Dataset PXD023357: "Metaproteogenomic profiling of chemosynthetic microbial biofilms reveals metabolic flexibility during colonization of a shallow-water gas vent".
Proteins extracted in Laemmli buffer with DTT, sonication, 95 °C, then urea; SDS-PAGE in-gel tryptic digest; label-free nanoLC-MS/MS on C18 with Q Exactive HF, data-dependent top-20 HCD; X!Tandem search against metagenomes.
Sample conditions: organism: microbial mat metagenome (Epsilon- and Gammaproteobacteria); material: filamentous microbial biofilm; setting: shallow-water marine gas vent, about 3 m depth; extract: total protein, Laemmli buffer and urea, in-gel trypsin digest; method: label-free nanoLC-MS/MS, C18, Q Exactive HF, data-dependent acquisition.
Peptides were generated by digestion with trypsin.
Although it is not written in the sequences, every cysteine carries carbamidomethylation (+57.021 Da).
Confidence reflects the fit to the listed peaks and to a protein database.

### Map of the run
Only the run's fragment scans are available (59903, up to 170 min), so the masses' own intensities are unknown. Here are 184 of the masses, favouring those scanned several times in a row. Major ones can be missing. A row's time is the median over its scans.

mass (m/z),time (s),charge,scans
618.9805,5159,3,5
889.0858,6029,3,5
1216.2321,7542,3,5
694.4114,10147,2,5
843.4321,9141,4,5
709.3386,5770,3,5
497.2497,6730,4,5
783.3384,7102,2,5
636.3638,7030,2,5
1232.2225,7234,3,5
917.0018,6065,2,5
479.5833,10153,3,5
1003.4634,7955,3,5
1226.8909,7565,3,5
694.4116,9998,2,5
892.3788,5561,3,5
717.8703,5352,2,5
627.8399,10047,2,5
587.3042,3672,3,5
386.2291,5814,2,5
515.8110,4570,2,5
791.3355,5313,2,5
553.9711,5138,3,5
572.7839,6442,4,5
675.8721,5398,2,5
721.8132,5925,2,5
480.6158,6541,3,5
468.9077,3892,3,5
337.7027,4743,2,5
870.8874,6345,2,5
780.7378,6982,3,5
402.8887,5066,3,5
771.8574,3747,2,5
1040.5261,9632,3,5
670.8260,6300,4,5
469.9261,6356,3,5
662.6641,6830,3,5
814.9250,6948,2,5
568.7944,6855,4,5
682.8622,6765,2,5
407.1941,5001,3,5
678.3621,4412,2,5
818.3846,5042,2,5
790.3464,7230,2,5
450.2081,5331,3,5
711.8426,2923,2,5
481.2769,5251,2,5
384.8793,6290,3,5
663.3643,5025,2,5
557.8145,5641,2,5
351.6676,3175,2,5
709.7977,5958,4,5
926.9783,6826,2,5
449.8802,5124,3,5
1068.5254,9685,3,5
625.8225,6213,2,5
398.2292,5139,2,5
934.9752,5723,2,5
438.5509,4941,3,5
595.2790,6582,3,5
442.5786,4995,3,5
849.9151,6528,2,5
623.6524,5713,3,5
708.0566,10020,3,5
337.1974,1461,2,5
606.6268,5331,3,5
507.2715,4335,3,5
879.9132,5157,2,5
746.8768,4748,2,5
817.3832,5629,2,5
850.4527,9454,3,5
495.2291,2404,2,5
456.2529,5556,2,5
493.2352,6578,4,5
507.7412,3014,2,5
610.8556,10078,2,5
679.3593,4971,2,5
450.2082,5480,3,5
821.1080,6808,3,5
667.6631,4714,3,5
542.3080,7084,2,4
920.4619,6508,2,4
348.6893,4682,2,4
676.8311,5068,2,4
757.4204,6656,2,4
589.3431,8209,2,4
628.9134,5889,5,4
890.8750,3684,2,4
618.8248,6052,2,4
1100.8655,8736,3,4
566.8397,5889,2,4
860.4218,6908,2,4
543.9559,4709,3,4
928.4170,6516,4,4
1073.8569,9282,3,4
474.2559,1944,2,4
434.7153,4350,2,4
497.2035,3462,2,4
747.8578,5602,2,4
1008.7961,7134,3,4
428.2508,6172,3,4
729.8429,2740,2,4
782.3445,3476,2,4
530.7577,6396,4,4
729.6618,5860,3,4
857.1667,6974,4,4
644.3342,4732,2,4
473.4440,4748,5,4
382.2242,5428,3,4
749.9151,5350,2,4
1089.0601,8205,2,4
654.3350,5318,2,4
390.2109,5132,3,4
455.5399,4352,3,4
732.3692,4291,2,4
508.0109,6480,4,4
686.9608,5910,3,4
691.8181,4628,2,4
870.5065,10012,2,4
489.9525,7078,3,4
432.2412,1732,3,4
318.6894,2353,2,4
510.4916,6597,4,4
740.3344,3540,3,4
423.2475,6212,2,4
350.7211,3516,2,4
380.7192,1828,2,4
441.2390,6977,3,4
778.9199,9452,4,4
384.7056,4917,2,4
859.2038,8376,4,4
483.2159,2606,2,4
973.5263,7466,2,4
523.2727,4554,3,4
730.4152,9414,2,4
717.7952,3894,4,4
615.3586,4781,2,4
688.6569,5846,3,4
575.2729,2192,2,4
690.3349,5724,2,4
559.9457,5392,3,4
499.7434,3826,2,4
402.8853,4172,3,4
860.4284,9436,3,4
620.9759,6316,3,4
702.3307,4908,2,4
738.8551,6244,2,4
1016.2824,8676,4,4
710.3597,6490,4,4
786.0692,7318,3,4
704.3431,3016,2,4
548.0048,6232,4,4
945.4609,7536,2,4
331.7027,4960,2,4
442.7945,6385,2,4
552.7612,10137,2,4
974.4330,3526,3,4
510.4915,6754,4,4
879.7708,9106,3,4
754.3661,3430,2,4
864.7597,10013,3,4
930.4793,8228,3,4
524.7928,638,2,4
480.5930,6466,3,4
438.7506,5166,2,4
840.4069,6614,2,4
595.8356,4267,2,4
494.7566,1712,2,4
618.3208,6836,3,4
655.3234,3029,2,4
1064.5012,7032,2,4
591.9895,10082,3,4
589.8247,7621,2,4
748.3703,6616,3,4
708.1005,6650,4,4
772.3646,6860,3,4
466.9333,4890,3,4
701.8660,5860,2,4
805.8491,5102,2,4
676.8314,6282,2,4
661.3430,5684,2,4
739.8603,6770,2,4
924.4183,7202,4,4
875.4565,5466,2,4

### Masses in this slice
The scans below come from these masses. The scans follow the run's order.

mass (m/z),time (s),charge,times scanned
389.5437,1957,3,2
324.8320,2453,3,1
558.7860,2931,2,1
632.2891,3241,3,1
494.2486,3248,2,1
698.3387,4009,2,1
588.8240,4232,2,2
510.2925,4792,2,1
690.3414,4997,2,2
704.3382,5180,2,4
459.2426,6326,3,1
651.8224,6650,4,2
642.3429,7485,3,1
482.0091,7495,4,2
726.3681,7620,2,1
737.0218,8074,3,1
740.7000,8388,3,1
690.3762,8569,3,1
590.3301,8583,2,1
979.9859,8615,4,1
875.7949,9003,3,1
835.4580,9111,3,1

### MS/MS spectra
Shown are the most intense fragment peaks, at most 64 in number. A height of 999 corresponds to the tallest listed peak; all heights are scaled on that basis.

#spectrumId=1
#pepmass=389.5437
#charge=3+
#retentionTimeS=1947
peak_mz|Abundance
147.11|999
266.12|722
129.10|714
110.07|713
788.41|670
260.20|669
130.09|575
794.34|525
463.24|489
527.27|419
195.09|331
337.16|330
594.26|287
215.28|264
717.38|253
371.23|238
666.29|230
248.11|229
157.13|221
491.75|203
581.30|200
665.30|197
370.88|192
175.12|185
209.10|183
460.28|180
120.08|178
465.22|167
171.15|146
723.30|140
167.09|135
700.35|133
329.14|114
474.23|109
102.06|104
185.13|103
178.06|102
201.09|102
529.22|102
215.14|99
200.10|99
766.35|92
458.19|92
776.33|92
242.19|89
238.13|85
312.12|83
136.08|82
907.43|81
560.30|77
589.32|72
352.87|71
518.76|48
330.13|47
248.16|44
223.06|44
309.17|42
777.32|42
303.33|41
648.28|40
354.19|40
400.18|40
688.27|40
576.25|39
ID: IAGHAQEAEIK [0.99]
Fragment matches: 147.11: y1+, 260.20: y2+, 460.28: y4+, 589.32: y5+, 717.38: y6+, 788.41: y7+, 463.24: y8++, 491.75: y9++, 527.27: y10++, 185.13: b2+, 907.43: b9+, 129.10: y1-H2O+, 130.09: y1-NH3+, 242.19: y2-H2O+, 371.23: y3-H2O+, 700.35: y6-NH3+, 518.76: y10-NH3++, 157.13: a2+, 167.09: internal GH-CO, 195.09: internal GH, 200.10: internal AQ, 201.09: internal EA, 209.10: internal HA, 266.12: internal AGH, 312.12: internal EAE-H2O, 329.14: internal AQE, 330.13: internal EAE, 337.16: internal HAQ, 400.18: internal AQEA, 458.19: internal QEAE, 102.06: imm. E, 110.07: imm. H

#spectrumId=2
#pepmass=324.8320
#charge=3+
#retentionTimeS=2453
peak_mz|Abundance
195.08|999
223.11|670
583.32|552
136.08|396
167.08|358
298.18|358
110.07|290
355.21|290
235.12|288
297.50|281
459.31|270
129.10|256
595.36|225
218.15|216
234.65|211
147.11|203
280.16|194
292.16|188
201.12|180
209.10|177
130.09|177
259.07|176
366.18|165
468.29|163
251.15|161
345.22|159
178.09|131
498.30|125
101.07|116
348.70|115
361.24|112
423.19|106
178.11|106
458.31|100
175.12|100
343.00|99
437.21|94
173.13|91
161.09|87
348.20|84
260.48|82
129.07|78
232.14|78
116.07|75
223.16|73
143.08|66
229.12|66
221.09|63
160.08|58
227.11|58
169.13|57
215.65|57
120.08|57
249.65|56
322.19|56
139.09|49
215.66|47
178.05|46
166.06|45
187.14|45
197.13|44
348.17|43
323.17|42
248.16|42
ID: EM[Oxidation]IDLHAK [0.99]
Fragment matches: 147.11: y1+, 218.15: y2+, 355.21: y3+, 178.11: y3++, 468.29: y4+, 234.65: y4++, 583.32: y5+, 292.16: y5++, 348.70: y6++, 129.10: y1-H2O+, 130.09: y1-NH3+, 201.12: y2-NH3+, 259.07: b2-H2O+, 322.19: internal LHA, 366.18: internal DLH, 437.21: internal DLHA, 110.07: imm. H

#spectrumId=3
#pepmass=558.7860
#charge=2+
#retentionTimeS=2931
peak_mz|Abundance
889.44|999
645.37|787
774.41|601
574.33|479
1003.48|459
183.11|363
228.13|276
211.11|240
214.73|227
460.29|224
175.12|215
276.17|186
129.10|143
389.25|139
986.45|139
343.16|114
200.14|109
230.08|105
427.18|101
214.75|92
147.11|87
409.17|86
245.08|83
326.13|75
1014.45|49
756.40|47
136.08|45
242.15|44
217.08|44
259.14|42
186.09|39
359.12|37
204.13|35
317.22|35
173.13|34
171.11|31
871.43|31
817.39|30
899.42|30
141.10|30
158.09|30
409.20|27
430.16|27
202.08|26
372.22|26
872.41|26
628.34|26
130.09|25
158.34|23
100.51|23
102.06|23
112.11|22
ID: LNDEANALTR [0.99]
Fragment matches: 175.12: y1+, 276.17: y2+, 389.25: y3+, 460.29: y4+, 574.33: y5+, 645.37: y6+, 774.41: y7+, 889.44: y8+, 1003.48: y9+, 228.13: b2+, 343.16: b3+, 158.09: y1-NH3+, 259.14: y2-NH3+, 372.22: y3-NH3+, 628.34: y6-NH3+, 756.40: y7-H2O+, 871.43: y8-H2O+, 872.41: y8-NH3+, 986.45: y9-NH3+, 211.11: b2-NH3+, 326.13: b3-NH3+, 200.14: a2+, 186.09: internal AN, 202.08: internal ND-CO, 217.08: internal DE-CO, 230.08: internal ND, 245.08: internal DE, 359.12: internal NDE, 430.16: internal NDEA, 102.06: imm. E

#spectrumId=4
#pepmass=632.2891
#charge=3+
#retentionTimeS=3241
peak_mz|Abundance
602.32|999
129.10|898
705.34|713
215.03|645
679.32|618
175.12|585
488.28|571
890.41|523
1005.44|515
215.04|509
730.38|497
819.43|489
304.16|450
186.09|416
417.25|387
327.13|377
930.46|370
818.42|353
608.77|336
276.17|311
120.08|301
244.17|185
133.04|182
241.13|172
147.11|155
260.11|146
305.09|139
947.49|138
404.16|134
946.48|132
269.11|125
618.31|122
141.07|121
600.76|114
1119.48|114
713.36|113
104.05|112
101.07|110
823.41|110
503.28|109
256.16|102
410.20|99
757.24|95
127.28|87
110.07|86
ID: FKVSGCPNDCQNAIER [0.99]
Fragment matches: 175.12: y1+, 304.16: y2+, 417.25: y3+, 488.28: y4+, 602.32: y5+, 730.38: y6+, 1119.48: y9+, 608.77: y10++, 276.17: b2+, 679.32: b6+, 890.41: b8+, 1005.44: b9+, 713.36: y6-NH3+, 186.09: internal NA, 305.09: internal SGC, 327.13: internal PND, 404.16: internal VSGC, 101.07: imm. Q, 120.08: imm. F, 133.04: imm. C(cam)

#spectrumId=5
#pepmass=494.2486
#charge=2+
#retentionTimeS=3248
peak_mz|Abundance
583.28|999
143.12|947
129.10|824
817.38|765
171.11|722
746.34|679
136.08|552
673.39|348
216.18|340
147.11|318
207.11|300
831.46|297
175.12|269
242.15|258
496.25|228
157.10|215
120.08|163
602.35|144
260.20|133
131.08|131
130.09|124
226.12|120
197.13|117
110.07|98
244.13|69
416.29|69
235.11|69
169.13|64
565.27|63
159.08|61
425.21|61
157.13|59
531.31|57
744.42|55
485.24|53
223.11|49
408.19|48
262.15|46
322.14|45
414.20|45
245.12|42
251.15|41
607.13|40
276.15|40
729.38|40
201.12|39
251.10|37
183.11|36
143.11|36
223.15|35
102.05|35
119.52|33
ID: GLAYSAYSR [0.99]
Fragment matches: 175.12: y1+, 262.15: y2+, 425.21: y3+, 496.25: y4+, 583.28: y5+, 746.34: y6+, 817.38: y7+, 171.11: b2+, 242.15: b3+, 245.12: y2-NH3+, 408.19: y3-NH3+, 565.27: y5-H2O+, 143.12: a2+, 485.24: p-H2O++, 131.08: internal SA-CO, 159.08: internal SA, 207.11: internal AY-CO, 223.11: internal YS-CO, 235.11: internal AY, 251.10: internal YS, 322.14: internal AYS, 136.08: imm. Y
Apparently also in the isolation window: GVSAAADGVIK, 2+, precursor 494.28. Ions: 147.11: y1+, 157.10: b2+, 244.13: b3+, 260.20: y2+, 416.29: y4+, 531.31: y5+, 602.35: y6+, 673.39: y7+, 744.42: y8+, 831.46: y9+

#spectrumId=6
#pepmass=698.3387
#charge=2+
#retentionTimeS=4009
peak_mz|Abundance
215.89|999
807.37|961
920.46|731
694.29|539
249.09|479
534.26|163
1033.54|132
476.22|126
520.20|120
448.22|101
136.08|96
ID: M[Oxidation]TNIILCGGSGTR [0.99]
Fragment matches: 534.26: y6+, 694.29: y7+, 807.37: y8+, 920.46: y9+, 1033.54: y10+, 249.09: b2+, 476.22: b4+, 448.22: a4+

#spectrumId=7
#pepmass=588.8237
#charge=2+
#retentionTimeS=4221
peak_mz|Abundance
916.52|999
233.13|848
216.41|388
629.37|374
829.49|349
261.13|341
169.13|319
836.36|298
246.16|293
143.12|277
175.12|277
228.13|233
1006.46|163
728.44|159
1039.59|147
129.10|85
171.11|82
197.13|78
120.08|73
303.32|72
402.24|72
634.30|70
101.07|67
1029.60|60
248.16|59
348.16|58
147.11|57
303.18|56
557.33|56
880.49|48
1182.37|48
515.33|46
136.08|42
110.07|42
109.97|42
ID: M[Oxidation]LSTVNIVQR [0.99]
Fragment matches: 175.12: y1+, 303.18: y2+, 402.24: y3+, 515.33: y4+, 629.37: y5+, 728.44: y6+, 829.49: y7+, 916.52: y8+, 1029.60: y9+, 261.13: b2+, 348.16: b3+, 197.13: b2-CH4SO+, 233.13: a2+, 228.13: internal NI, 101.07: imm. Q

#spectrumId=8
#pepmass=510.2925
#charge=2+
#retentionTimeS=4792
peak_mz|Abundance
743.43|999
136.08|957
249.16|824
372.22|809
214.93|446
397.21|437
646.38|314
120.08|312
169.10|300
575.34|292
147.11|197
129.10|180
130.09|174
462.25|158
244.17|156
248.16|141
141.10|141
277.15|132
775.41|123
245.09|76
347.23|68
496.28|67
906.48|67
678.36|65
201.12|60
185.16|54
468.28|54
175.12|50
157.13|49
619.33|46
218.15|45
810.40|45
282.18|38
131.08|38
ID: IYPAIDVTK [0.99]
Fragment matches: 147.11: y1+, 248.16: y2+, 347.23: y3+, 462.25: y4+, 575.34: y5+, 646.38: y6+, 743.43: y7+, 372.22: y7++, 277.15: b2+, 129.10: y1-H2O+, 130.09: y1-NH3+, 249.16: a2+, 141.10: internal PA-CO, 169.10: internal PA, 201.12: internal VT, 282.18: internal PAI, 397.21: internal PAID, 496.28: internal PAIDV, 136.08: imm. Y

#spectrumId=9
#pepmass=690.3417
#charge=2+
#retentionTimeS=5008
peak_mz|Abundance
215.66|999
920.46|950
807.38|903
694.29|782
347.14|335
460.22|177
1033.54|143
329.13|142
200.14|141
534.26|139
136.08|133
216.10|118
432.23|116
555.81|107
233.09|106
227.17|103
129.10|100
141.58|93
Relative to scan 6, this peptide measures about 15.99 Da lighter. Shared peaks include that scan's y6+, y7+, y8+, y9+ and y10+. Moved by the same mass: that scan's b2+ to 233.09, b4+ to 460.22.
ID: MTNIILCGGSGTR [0.99]
Fragment matches: 534.26: y6+, 694.29: y7+, 807.38: y8+, 920.46: y9+, 1033.54: y10+, 233.09: b2+, 347.14: b3+, 460.22: b4+, 329.13: b3-H2O+, 432.23: a4+, 216.10: internal TN, 227.17: internal II

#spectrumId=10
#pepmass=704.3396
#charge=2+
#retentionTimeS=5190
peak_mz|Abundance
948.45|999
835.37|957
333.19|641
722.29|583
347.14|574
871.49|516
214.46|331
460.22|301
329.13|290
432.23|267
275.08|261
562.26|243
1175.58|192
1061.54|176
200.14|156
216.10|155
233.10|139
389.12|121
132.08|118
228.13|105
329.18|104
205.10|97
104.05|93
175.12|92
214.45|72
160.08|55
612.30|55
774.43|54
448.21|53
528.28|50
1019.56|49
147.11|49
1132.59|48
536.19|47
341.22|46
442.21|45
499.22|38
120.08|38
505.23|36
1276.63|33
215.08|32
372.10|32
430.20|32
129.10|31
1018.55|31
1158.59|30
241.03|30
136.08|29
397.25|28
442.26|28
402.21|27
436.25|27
Relative to scan 9, this peptide measures about 28.00 Da heavier. Recurring here: that scan's b2+, b3+ and b4+. Shifted by that mass: that scan's y6+ to 562.26, y7+ to 722.29, y8+ to 835.37, y9+ to 948.45, y10+ to 1061.54.
ID: MTNIILCGGS[Formyl]GTR [0.70] or MTNIILCGGSGT[Formyl]R [0.20]
The fragments leave the site open.
Fragment matches under the best match: 175.12: y1+, 333.19: y3+, 448.21: y4+, 505.23: y5+, 562.26: y6+, 722.29: y7+, 835.37: y8+, 948.45: y9+, 1061.54: y10+, 1175.58: y11+, 1276.63: y12+, 233.10: b2+, 347.14: b3+, 460.22: b4+, 430.20: y4-H2O+, 215.08: b2-H2O+, 329.13: b3-H2O+, 442.21: b4-H2O+, 205.10: a2+, 432.23: a4+, 200.14: internal NI-CO, 216.10: internal TN, 228.13: internal NI, 275.08: internal CGG, 329.18: internal TNI, 341.22: internal NII, 442.26: internal TNII, 104.05: imm. M

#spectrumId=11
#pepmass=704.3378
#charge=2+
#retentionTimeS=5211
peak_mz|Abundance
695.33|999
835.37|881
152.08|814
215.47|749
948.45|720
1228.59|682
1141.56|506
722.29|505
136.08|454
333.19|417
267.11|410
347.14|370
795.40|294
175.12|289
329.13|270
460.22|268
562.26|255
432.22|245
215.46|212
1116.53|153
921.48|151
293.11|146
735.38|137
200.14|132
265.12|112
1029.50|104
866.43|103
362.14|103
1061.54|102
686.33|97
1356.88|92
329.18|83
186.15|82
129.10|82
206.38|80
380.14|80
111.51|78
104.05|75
Compared with scan 9, the neutral mass is about 27.99 Da heavier. Shared peaks include scan 9's b3+ and b4+. Shifted by that mass: scan 9's y6+ to 562.26, y7+ to 722.29, y8+ to 835.37, y9+ to 948.45, y10+ to 1061.54.
ID: MTNIILCGGS[Formyl]GTR [0.65] or MTNIILCGGSGT[Formyl]R [0.20] or something else [0.15]
The fragments leave the site open.
Fragment matches under the best match: 175.12: y1+, 333.19: y3+, 562.26: y6+, 722.29: y7+, 835.37: y8+, 948.45: y9+, 1061.54: y10+, 347.14: b3+, 460.22: b4+, 329.13: b3-H2O+, 432.22: a4+, 695.33: p-H2O++, 329.18: internal TNI, 104.05: imm. M

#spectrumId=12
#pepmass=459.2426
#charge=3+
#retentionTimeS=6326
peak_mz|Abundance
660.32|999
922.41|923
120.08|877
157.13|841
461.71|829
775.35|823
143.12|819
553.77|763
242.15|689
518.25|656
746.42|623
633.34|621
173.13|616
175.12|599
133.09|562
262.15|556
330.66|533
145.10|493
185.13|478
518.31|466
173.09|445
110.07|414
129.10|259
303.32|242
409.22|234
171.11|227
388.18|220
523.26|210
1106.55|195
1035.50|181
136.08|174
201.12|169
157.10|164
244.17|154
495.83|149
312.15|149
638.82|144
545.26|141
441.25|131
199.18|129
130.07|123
ID: VGIALFDHNAYR [0.99]
Fragment matches: 175.12: y1+, 409.22: y3+, 523.26: y4+, 660.32: y5+, 330.66: y5++, 775.35: y6+, 388.18: y6++, 922.41: y7+, 461.71: y7++, 1035.50: y8+, 518.25: y8++, 553.77: y9++, 638.82: y11++, 157.10: b2+, 545.26: y9-NH3++, 129.10: a2+, 143.12: internal GI-CO, 157.13: internal IA-CO, 171.11: internal GI, 185.13: internal IA, 242.15: internal GIA, 110.07: imm. H, 120.08: imm. F, 136.08: imm. Y

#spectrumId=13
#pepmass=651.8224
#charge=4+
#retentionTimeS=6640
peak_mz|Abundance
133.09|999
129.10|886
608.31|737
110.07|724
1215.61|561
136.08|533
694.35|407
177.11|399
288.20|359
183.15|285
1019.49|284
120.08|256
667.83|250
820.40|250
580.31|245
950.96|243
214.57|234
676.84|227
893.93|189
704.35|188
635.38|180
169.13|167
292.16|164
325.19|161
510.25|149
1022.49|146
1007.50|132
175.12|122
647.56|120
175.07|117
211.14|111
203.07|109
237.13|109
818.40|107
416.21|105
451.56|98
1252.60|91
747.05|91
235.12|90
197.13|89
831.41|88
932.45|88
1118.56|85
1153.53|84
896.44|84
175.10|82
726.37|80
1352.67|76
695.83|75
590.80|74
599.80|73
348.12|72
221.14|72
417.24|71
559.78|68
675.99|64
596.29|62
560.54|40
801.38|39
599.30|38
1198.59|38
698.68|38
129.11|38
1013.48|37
ID: unidentified

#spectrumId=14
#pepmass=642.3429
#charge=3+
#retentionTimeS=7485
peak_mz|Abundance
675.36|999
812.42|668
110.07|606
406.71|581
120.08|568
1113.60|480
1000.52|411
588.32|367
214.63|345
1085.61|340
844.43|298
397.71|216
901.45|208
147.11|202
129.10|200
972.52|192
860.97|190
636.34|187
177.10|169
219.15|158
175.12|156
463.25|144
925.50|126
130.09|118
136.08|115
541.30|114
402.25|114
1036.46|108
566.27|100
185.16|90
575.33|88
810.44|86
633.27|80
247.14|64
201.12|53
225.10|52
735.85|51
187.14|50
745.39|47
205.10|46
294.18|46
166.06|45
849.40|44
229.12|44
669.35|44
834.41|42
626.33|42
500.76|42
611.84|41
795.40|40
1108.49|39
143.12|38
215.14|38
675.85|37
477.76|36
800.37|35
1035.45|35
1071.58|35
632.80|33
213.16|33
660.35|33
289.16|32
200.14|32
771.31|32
ID: GFTLRPGDGVIHSWLNR [0.99]
Fragment matches: 175.12: y1+, 289.16: y2+, 402.25: y3+, 588.32: y4+, 675.36: y5+, 812.42: y6+, 406.71: y6++, 925.50: y7+, 463.25: y7++, 541.30: y9++, 675.85: y12++, 810.44: y14++, 860.97: y15++, 205.10: b2+, 575.33: b5+, 844.43: b8+, 901.45: b9+, 1000.52: b10+, 500.76: b10++, 1113.60: b11+, 669.35: b13++, 397.71: y6-H2O++, 745.39: y13-NH3++, 660.35: b13-H2O++, 177.10: a2+, 972.52: a10+, 1085.61: a11+, 636.34: p-H2O+++, 185.16: internal VI-CO, 187.14: internal TL-CO, 213.16: internal VI, 215.14: internal TL, 225.10: internal HS, 110.07: imm. H, 120.08: imm. F

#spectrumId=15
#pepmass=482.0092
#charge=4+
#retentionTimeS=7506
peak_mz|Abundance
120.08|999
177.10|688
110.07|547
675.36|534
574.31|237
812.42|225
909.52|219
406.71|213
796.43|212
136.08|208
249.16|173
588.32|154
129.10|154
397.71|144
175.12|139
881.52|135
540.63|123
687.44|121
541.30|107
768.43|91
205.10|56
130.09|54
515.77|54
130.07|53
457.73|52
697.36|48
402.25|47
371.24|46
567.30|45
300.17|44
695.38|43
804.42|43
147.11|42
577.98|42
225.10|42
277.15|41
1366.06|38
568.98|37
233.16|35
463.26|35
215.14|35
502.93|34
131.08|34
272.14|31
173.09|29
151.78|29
Same neutral mass as scan 14, at another charge and at about the same time. Recurring here: scan 14's y1+, y3+, y4+, y5+, y6+, y6++, y7++ and y9++.
ID: GFTLRPGDGVIHSWLNR [0.99]
Fragment matches: 175.12: y1+, 402.25: y3+, 588.32: y4+, 675.36: y5+, 812.42: y6+, 406.71: y6++, 463.26: y7++, 541.30: y9++, 502.93: y13+++, 540.63: y14+++, 574.31: y15+++, 205.10: b2+, 272.14: y2-NH3+, 397.71: y6-H2O++, 177.10: a2+, 215.14: internal TL, 225.10: internal HS, 371.24: internal TLR, 110.07: imm. H, 120.08: imm. F

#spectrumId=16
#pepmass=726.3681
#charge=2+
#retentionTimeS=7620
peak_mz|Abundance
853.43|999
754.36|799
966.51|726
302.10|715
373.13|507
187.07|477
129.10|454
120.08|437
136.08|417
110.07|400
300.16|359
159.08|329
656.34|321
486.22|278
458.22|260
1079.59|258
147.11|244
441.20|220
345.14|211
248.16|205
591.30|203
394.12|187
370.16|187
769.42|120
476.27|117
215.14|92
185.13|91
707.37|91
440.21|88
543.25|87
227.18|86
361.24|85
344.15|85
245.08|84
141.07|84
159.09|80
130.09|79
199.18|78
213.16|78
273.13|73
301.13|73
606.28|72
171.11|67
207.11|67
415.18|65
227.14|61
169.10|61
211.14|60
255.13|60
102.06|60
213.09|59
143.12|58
ID: GEDALIVYDDLTK [0.99]
Fragment matches: 147.11: y1+, 248.16: y2+, 361.24: y3+, 476.27: y4+, 591.30: y5+, 754.36: y6+, 853.43: y7+, 966.51: y8+, 1079.59: y9+, 187.07: b2+, 302.10: b3+, 373.13: b4+, 486.22: b5+, 129.10: y1-H2O+, 130.09: y1-NH3+, 159.08: a2+, 345.14: a4+, 458.22: a5+, 185.13: internal AL, 199.18: internal LI-CO, 213.16: internal IV, 215.14: internal LT, 227.18: internal LI, 245.08: internal ED, 300.16: internal DAL, 344.15: internal DDL, 394.12: internal YDD, 102.06: imm. E, 136.08: imm. Y

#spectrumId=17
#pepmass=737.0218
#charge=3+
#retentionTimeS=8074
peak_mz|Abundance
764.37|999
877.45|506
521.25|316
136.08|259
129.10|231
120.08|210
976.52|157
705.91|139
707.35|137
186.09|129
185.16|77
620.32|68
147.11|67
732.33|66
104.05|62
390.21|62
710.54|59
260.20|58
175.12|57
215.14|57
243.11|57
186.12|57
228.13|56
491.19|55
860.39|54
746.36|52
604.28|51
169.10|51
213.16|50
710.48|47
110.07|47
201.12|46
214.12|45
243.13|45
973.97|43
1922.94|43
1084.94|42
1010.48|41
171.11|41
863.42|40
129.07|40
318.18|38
ID: MSSGQLQQMGGQVLGAVM[Oxidation]QSR [0.99]
Fragment matches: 175.12: y1+, 390.21: y3+, 707.35: y6+, 764.37: y7+, 877.45: y8+, 976.52: y9+, 491.19: b5+, 604.28: b6+, 732.33: b7+, 860.39: b8+, 746.36: y7-H2O+, 129.07: internal GA, 171.11: internal LG, 185.16: internal VL-CO, 186.09: internal GQ, 213.16: internal VL, 228.13: internal QV, 243.11: internal GGQ, 104.05: imm. M

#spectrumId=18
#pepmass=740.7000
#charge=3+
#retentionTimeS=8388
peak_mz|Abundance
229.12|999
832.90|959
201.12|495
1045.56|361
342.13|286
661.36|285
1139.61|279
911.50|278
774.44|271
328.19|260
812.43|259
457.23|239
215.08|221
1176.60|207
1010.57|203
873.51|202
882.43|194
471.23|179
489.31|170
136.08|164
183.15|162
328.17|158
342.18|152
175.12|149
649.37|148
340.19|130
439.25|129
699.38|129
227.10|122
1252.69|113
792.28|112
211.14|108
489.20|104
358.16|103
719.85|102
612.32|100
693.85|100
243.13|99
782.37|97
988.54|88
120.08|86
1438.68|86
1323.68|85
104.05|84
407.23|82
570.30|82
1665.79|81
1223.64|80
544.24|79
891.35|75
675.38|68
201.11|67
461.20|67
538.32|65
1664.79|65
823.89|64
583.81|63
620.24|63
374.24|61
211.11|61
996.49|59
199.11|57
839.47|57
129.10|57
ID: VEVEVPEDYMGDVIGDVAKR [0.90]
Fragment matches: 175.12: y1+, 1323.68: y12+, 719.85: y13++, 1664.79: y15+, 832.90: y15++, 882.43: y16++, 996.49: y18++, 229.12: b2+, 328.19: b3+, 457.23: b4+, 823.89: y15-H2O++, 211.11: b2-H2O+, 201.12: a2+, 342.13: internal PED, 358.16: internal EVE, 104.05: imm. M, 136.08: imm. Y, 1665.79: y15+ isotope

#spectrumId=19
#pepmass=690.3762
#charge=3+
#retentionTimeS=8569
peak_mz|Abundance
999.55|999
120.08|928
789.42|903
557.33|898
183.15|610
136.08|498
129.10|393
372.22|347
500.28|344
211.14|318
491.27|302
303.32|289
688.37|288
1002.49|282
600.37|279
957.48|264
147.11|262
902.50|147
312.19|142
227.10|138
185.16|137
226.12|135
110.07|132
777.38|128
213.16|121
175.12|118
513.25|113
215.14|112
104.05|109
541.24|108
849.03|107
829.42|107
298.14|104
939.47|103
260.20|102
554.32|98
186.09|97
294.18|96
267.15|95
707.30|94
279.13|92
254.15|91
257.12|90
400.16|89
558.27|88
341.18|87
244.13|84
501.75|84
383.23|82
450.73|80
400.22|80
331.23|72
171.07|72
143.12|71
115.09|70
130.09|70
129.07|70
ID: no reliable match

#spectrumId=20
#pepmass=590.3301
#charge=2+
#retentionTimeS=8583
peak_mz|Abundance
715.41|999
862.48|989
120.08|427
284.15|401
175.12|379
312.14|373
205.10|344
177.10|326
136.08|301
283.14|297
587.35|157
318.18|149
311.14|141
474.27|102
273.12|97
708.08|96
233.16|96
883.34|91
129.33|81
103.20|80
ID: GFIFGAILADR [0.99]
Fragment matches: 175.12: y1+, 474.27: y4+, 587.35: y5+, 715.41: y7+, 862.48: y8+, 205.10: b2+, 318.18: b3+, 273.12: y2-NH3+, 177.10: a2+, 120.08: imm. F

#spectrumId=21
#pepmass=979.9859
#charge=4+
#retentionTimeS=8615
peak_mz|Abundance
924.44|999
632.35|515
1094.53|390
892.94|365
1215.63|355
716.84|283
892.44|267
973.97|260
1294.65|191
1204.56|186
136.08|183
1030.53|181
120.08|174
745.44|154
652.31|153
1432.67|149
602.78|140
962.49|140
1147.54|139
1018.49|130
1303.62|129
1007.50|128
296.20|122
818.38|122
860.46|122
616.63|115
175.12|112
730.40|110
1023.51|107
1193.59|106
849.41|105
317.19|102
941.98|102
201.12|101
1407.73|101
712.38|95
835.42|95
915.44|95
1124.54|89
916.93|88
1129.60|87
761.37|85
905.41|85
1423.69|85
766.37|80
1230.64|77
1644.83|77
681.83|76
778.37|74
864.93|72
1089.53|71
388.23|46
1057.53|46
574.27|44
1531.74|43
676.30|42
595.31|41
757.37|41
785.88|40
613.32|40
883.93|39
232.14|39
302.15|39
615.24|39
ID: VTITDTVSGLESGYFVAMVVPTEGTM[Oxidation]PGVLANSHHAGR [0.90]
Fragment matches: 175.12: y1+, 232.14: y2+, 778.37: y7+, 849.41: y8+, 962.49: y9+, 1215.63: y12+, 681.83: y13++, 924.44: y18++, 616.63: y18+++, 973.97: y19++, 1023.51: y20++, 1124.54: y22++, 201.12: b2+, 730.40: b7+, 1423.69: b14+, 892.44: y18-CH4SO++, 915.44: y18-H2O++, 941.98: y19-CH4SO++, 296.20: b3-H2O+, 613.32: b6-H2O+, 712.38: b7-H2O+, 302.15: internal VAM, 120.08: imm. F, 136.08: imm. Y, 892.94: y18-CH4SO++ isotope

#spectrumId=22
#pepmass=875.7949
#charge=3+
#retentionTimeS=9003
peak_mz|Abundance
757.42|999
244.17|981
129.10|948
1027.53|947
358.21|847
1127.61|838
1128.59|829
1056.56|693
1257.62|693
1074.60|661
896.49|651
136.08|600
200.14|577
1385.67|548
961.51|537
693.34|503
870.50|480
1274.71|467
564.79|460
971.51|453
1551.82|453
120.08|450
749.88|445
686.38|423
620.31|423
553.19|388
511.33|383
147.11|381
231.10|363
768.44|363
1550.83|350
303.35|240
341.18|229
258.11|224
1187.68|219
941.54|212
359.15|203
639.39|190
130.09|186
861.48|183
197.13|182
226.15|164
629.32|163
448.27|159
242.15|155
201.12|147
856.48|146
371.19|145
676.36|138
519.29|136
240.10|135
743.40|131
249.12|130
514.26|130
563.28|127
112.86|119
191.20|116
ID: RLQIQEQMTEQIADAIANTINPK [0.99]
Fragment matches: 147.11: y1+, 244.17: y2+, 358.21: y3+, 686.38: y6+, 757.42: y7+, 870.50: y8+, 941.54: y9+, 1056.56: y10+, 1127.61: y11+, 511.33: b4+, 639.39: b5+, 768.44: b6+, 896.49: b7+, 1027.53: b8+, 514.26: b8++, 1128.59: b9+, 564.79: b9++, 1257.62: b10+, 629.32: b10++, 1385.67: b11+, 693.34: b11++, 749.88: b12++, 129.10: y1-H2O+, 130.09: y1-NH3+, 226.15: y2-H2O+, 341.18: y3-NH3+, 676.36: y13-NH3++, 620.31: b10-H2O++, 231.10: internal TE, 240.10: internal QE-H2O, 242.15: internal LQ, 258.11: internal QE, 359.15: internal TEQ, 371.19: internal IQE
Apparently also in the isolation window: AKFESLIDDLVASTIK, 2+, precursor 875.49. Ions: 200.14: b2+, 448.27: y4+, 563.28: b5+, 961.51: y9+, 1074.60: y10+, 1187.68: y11+, 1274.71: y12+, 1550.83: y14+

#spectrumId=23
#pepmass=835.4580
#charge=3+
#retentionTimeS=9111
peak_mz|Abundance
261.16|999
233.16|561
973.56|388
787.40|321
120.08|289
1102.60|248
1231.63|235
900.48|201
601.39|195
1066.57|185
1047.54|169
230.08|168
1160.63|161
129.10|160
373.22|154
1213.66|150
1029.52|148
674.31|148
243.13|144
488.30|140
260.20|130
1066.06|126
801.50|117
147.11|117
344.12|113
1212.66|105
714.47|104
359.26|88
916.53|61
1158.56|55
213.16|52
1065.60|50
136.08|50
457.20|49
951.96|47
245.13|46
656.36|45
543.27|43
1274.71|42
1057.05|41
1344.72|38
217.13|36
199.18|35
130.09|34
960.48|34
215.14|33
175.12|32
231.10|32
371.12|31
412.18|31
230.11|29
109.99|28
ID: LFIPFKDGEIIEEGDSIIEVIK [0.99]
Fragment matches: 147.11: y1+, 260.20: y2+, 359.26: y3+, 488.30: y4+, 601.39: y5+, 714.47: y6+, 801.50: y7+, 916.53: y8+, 973.56: y9+, 1102.60: y10+, 1231.63: y11+, 1344.72: y12+, 1066.06: y19++, 261.16: b2+, 1047.54: b9+, 1160.63: b10+, 129.10: y1-H2O+, 130.09: y1-NH3+, 1057.05: y19-H2O++, 233.16: a2+, 213.16: internal VI, 215.14: internal EI-CO, 217.13: internal PF-CO, 243.13: internal EI, 245.13: internal PF, 373.22: internal PFK, 674.31: internal PFKDGE, 120.08: imm. F, 1066.57: y19++ isotope

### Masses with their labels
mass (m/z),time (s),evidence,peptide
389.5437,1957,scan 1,IAGHAQEAEIK
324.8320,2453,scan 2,EM[Oxidation]IDLHAK
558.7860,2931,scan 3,LNDEANALTR
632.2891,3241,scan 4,FKVSGCPNDCQNAIER
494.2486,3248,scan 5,GLAYSAYSR
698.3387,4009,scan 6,M[Oxidation]TNIILCGGSGTR
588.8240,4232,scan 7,M[Oxidation]LSTVNIVQR
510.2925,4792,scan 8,IYPAIDVTK
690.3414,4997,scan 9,MTNIILCGGSGTR
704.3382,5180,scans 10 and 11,MTNIILCGGS[Formyl]GTR (site uncertain)
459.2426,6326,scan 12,VGIALFDHNAYR
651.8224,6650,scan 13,not assigned
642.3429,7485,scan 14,GFTLRPGDGVIHSWLNR
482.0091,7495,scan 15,GFTLRPGDGVIHSWLNR
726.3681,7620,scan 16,GEDALIVYDDLTK
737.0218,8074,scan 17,MSSGQLQQMGGQVLGAVM[Oxidation]QSR
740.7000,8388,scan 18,VEVEVPEDYMGDVIGDVAKR
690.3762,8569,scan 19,not assigned
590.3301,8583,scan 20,GFIFGAILADR
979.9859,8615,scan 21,VTITDTVSGLESGYFVAMVVPTEGTM[Oxidation]PGVLANSHHAGR
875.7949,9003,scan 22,RLQIQEQMTEQIADAIANTINPK
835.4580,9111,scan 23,LFIPFKDGEIIEEGDSIIEVIK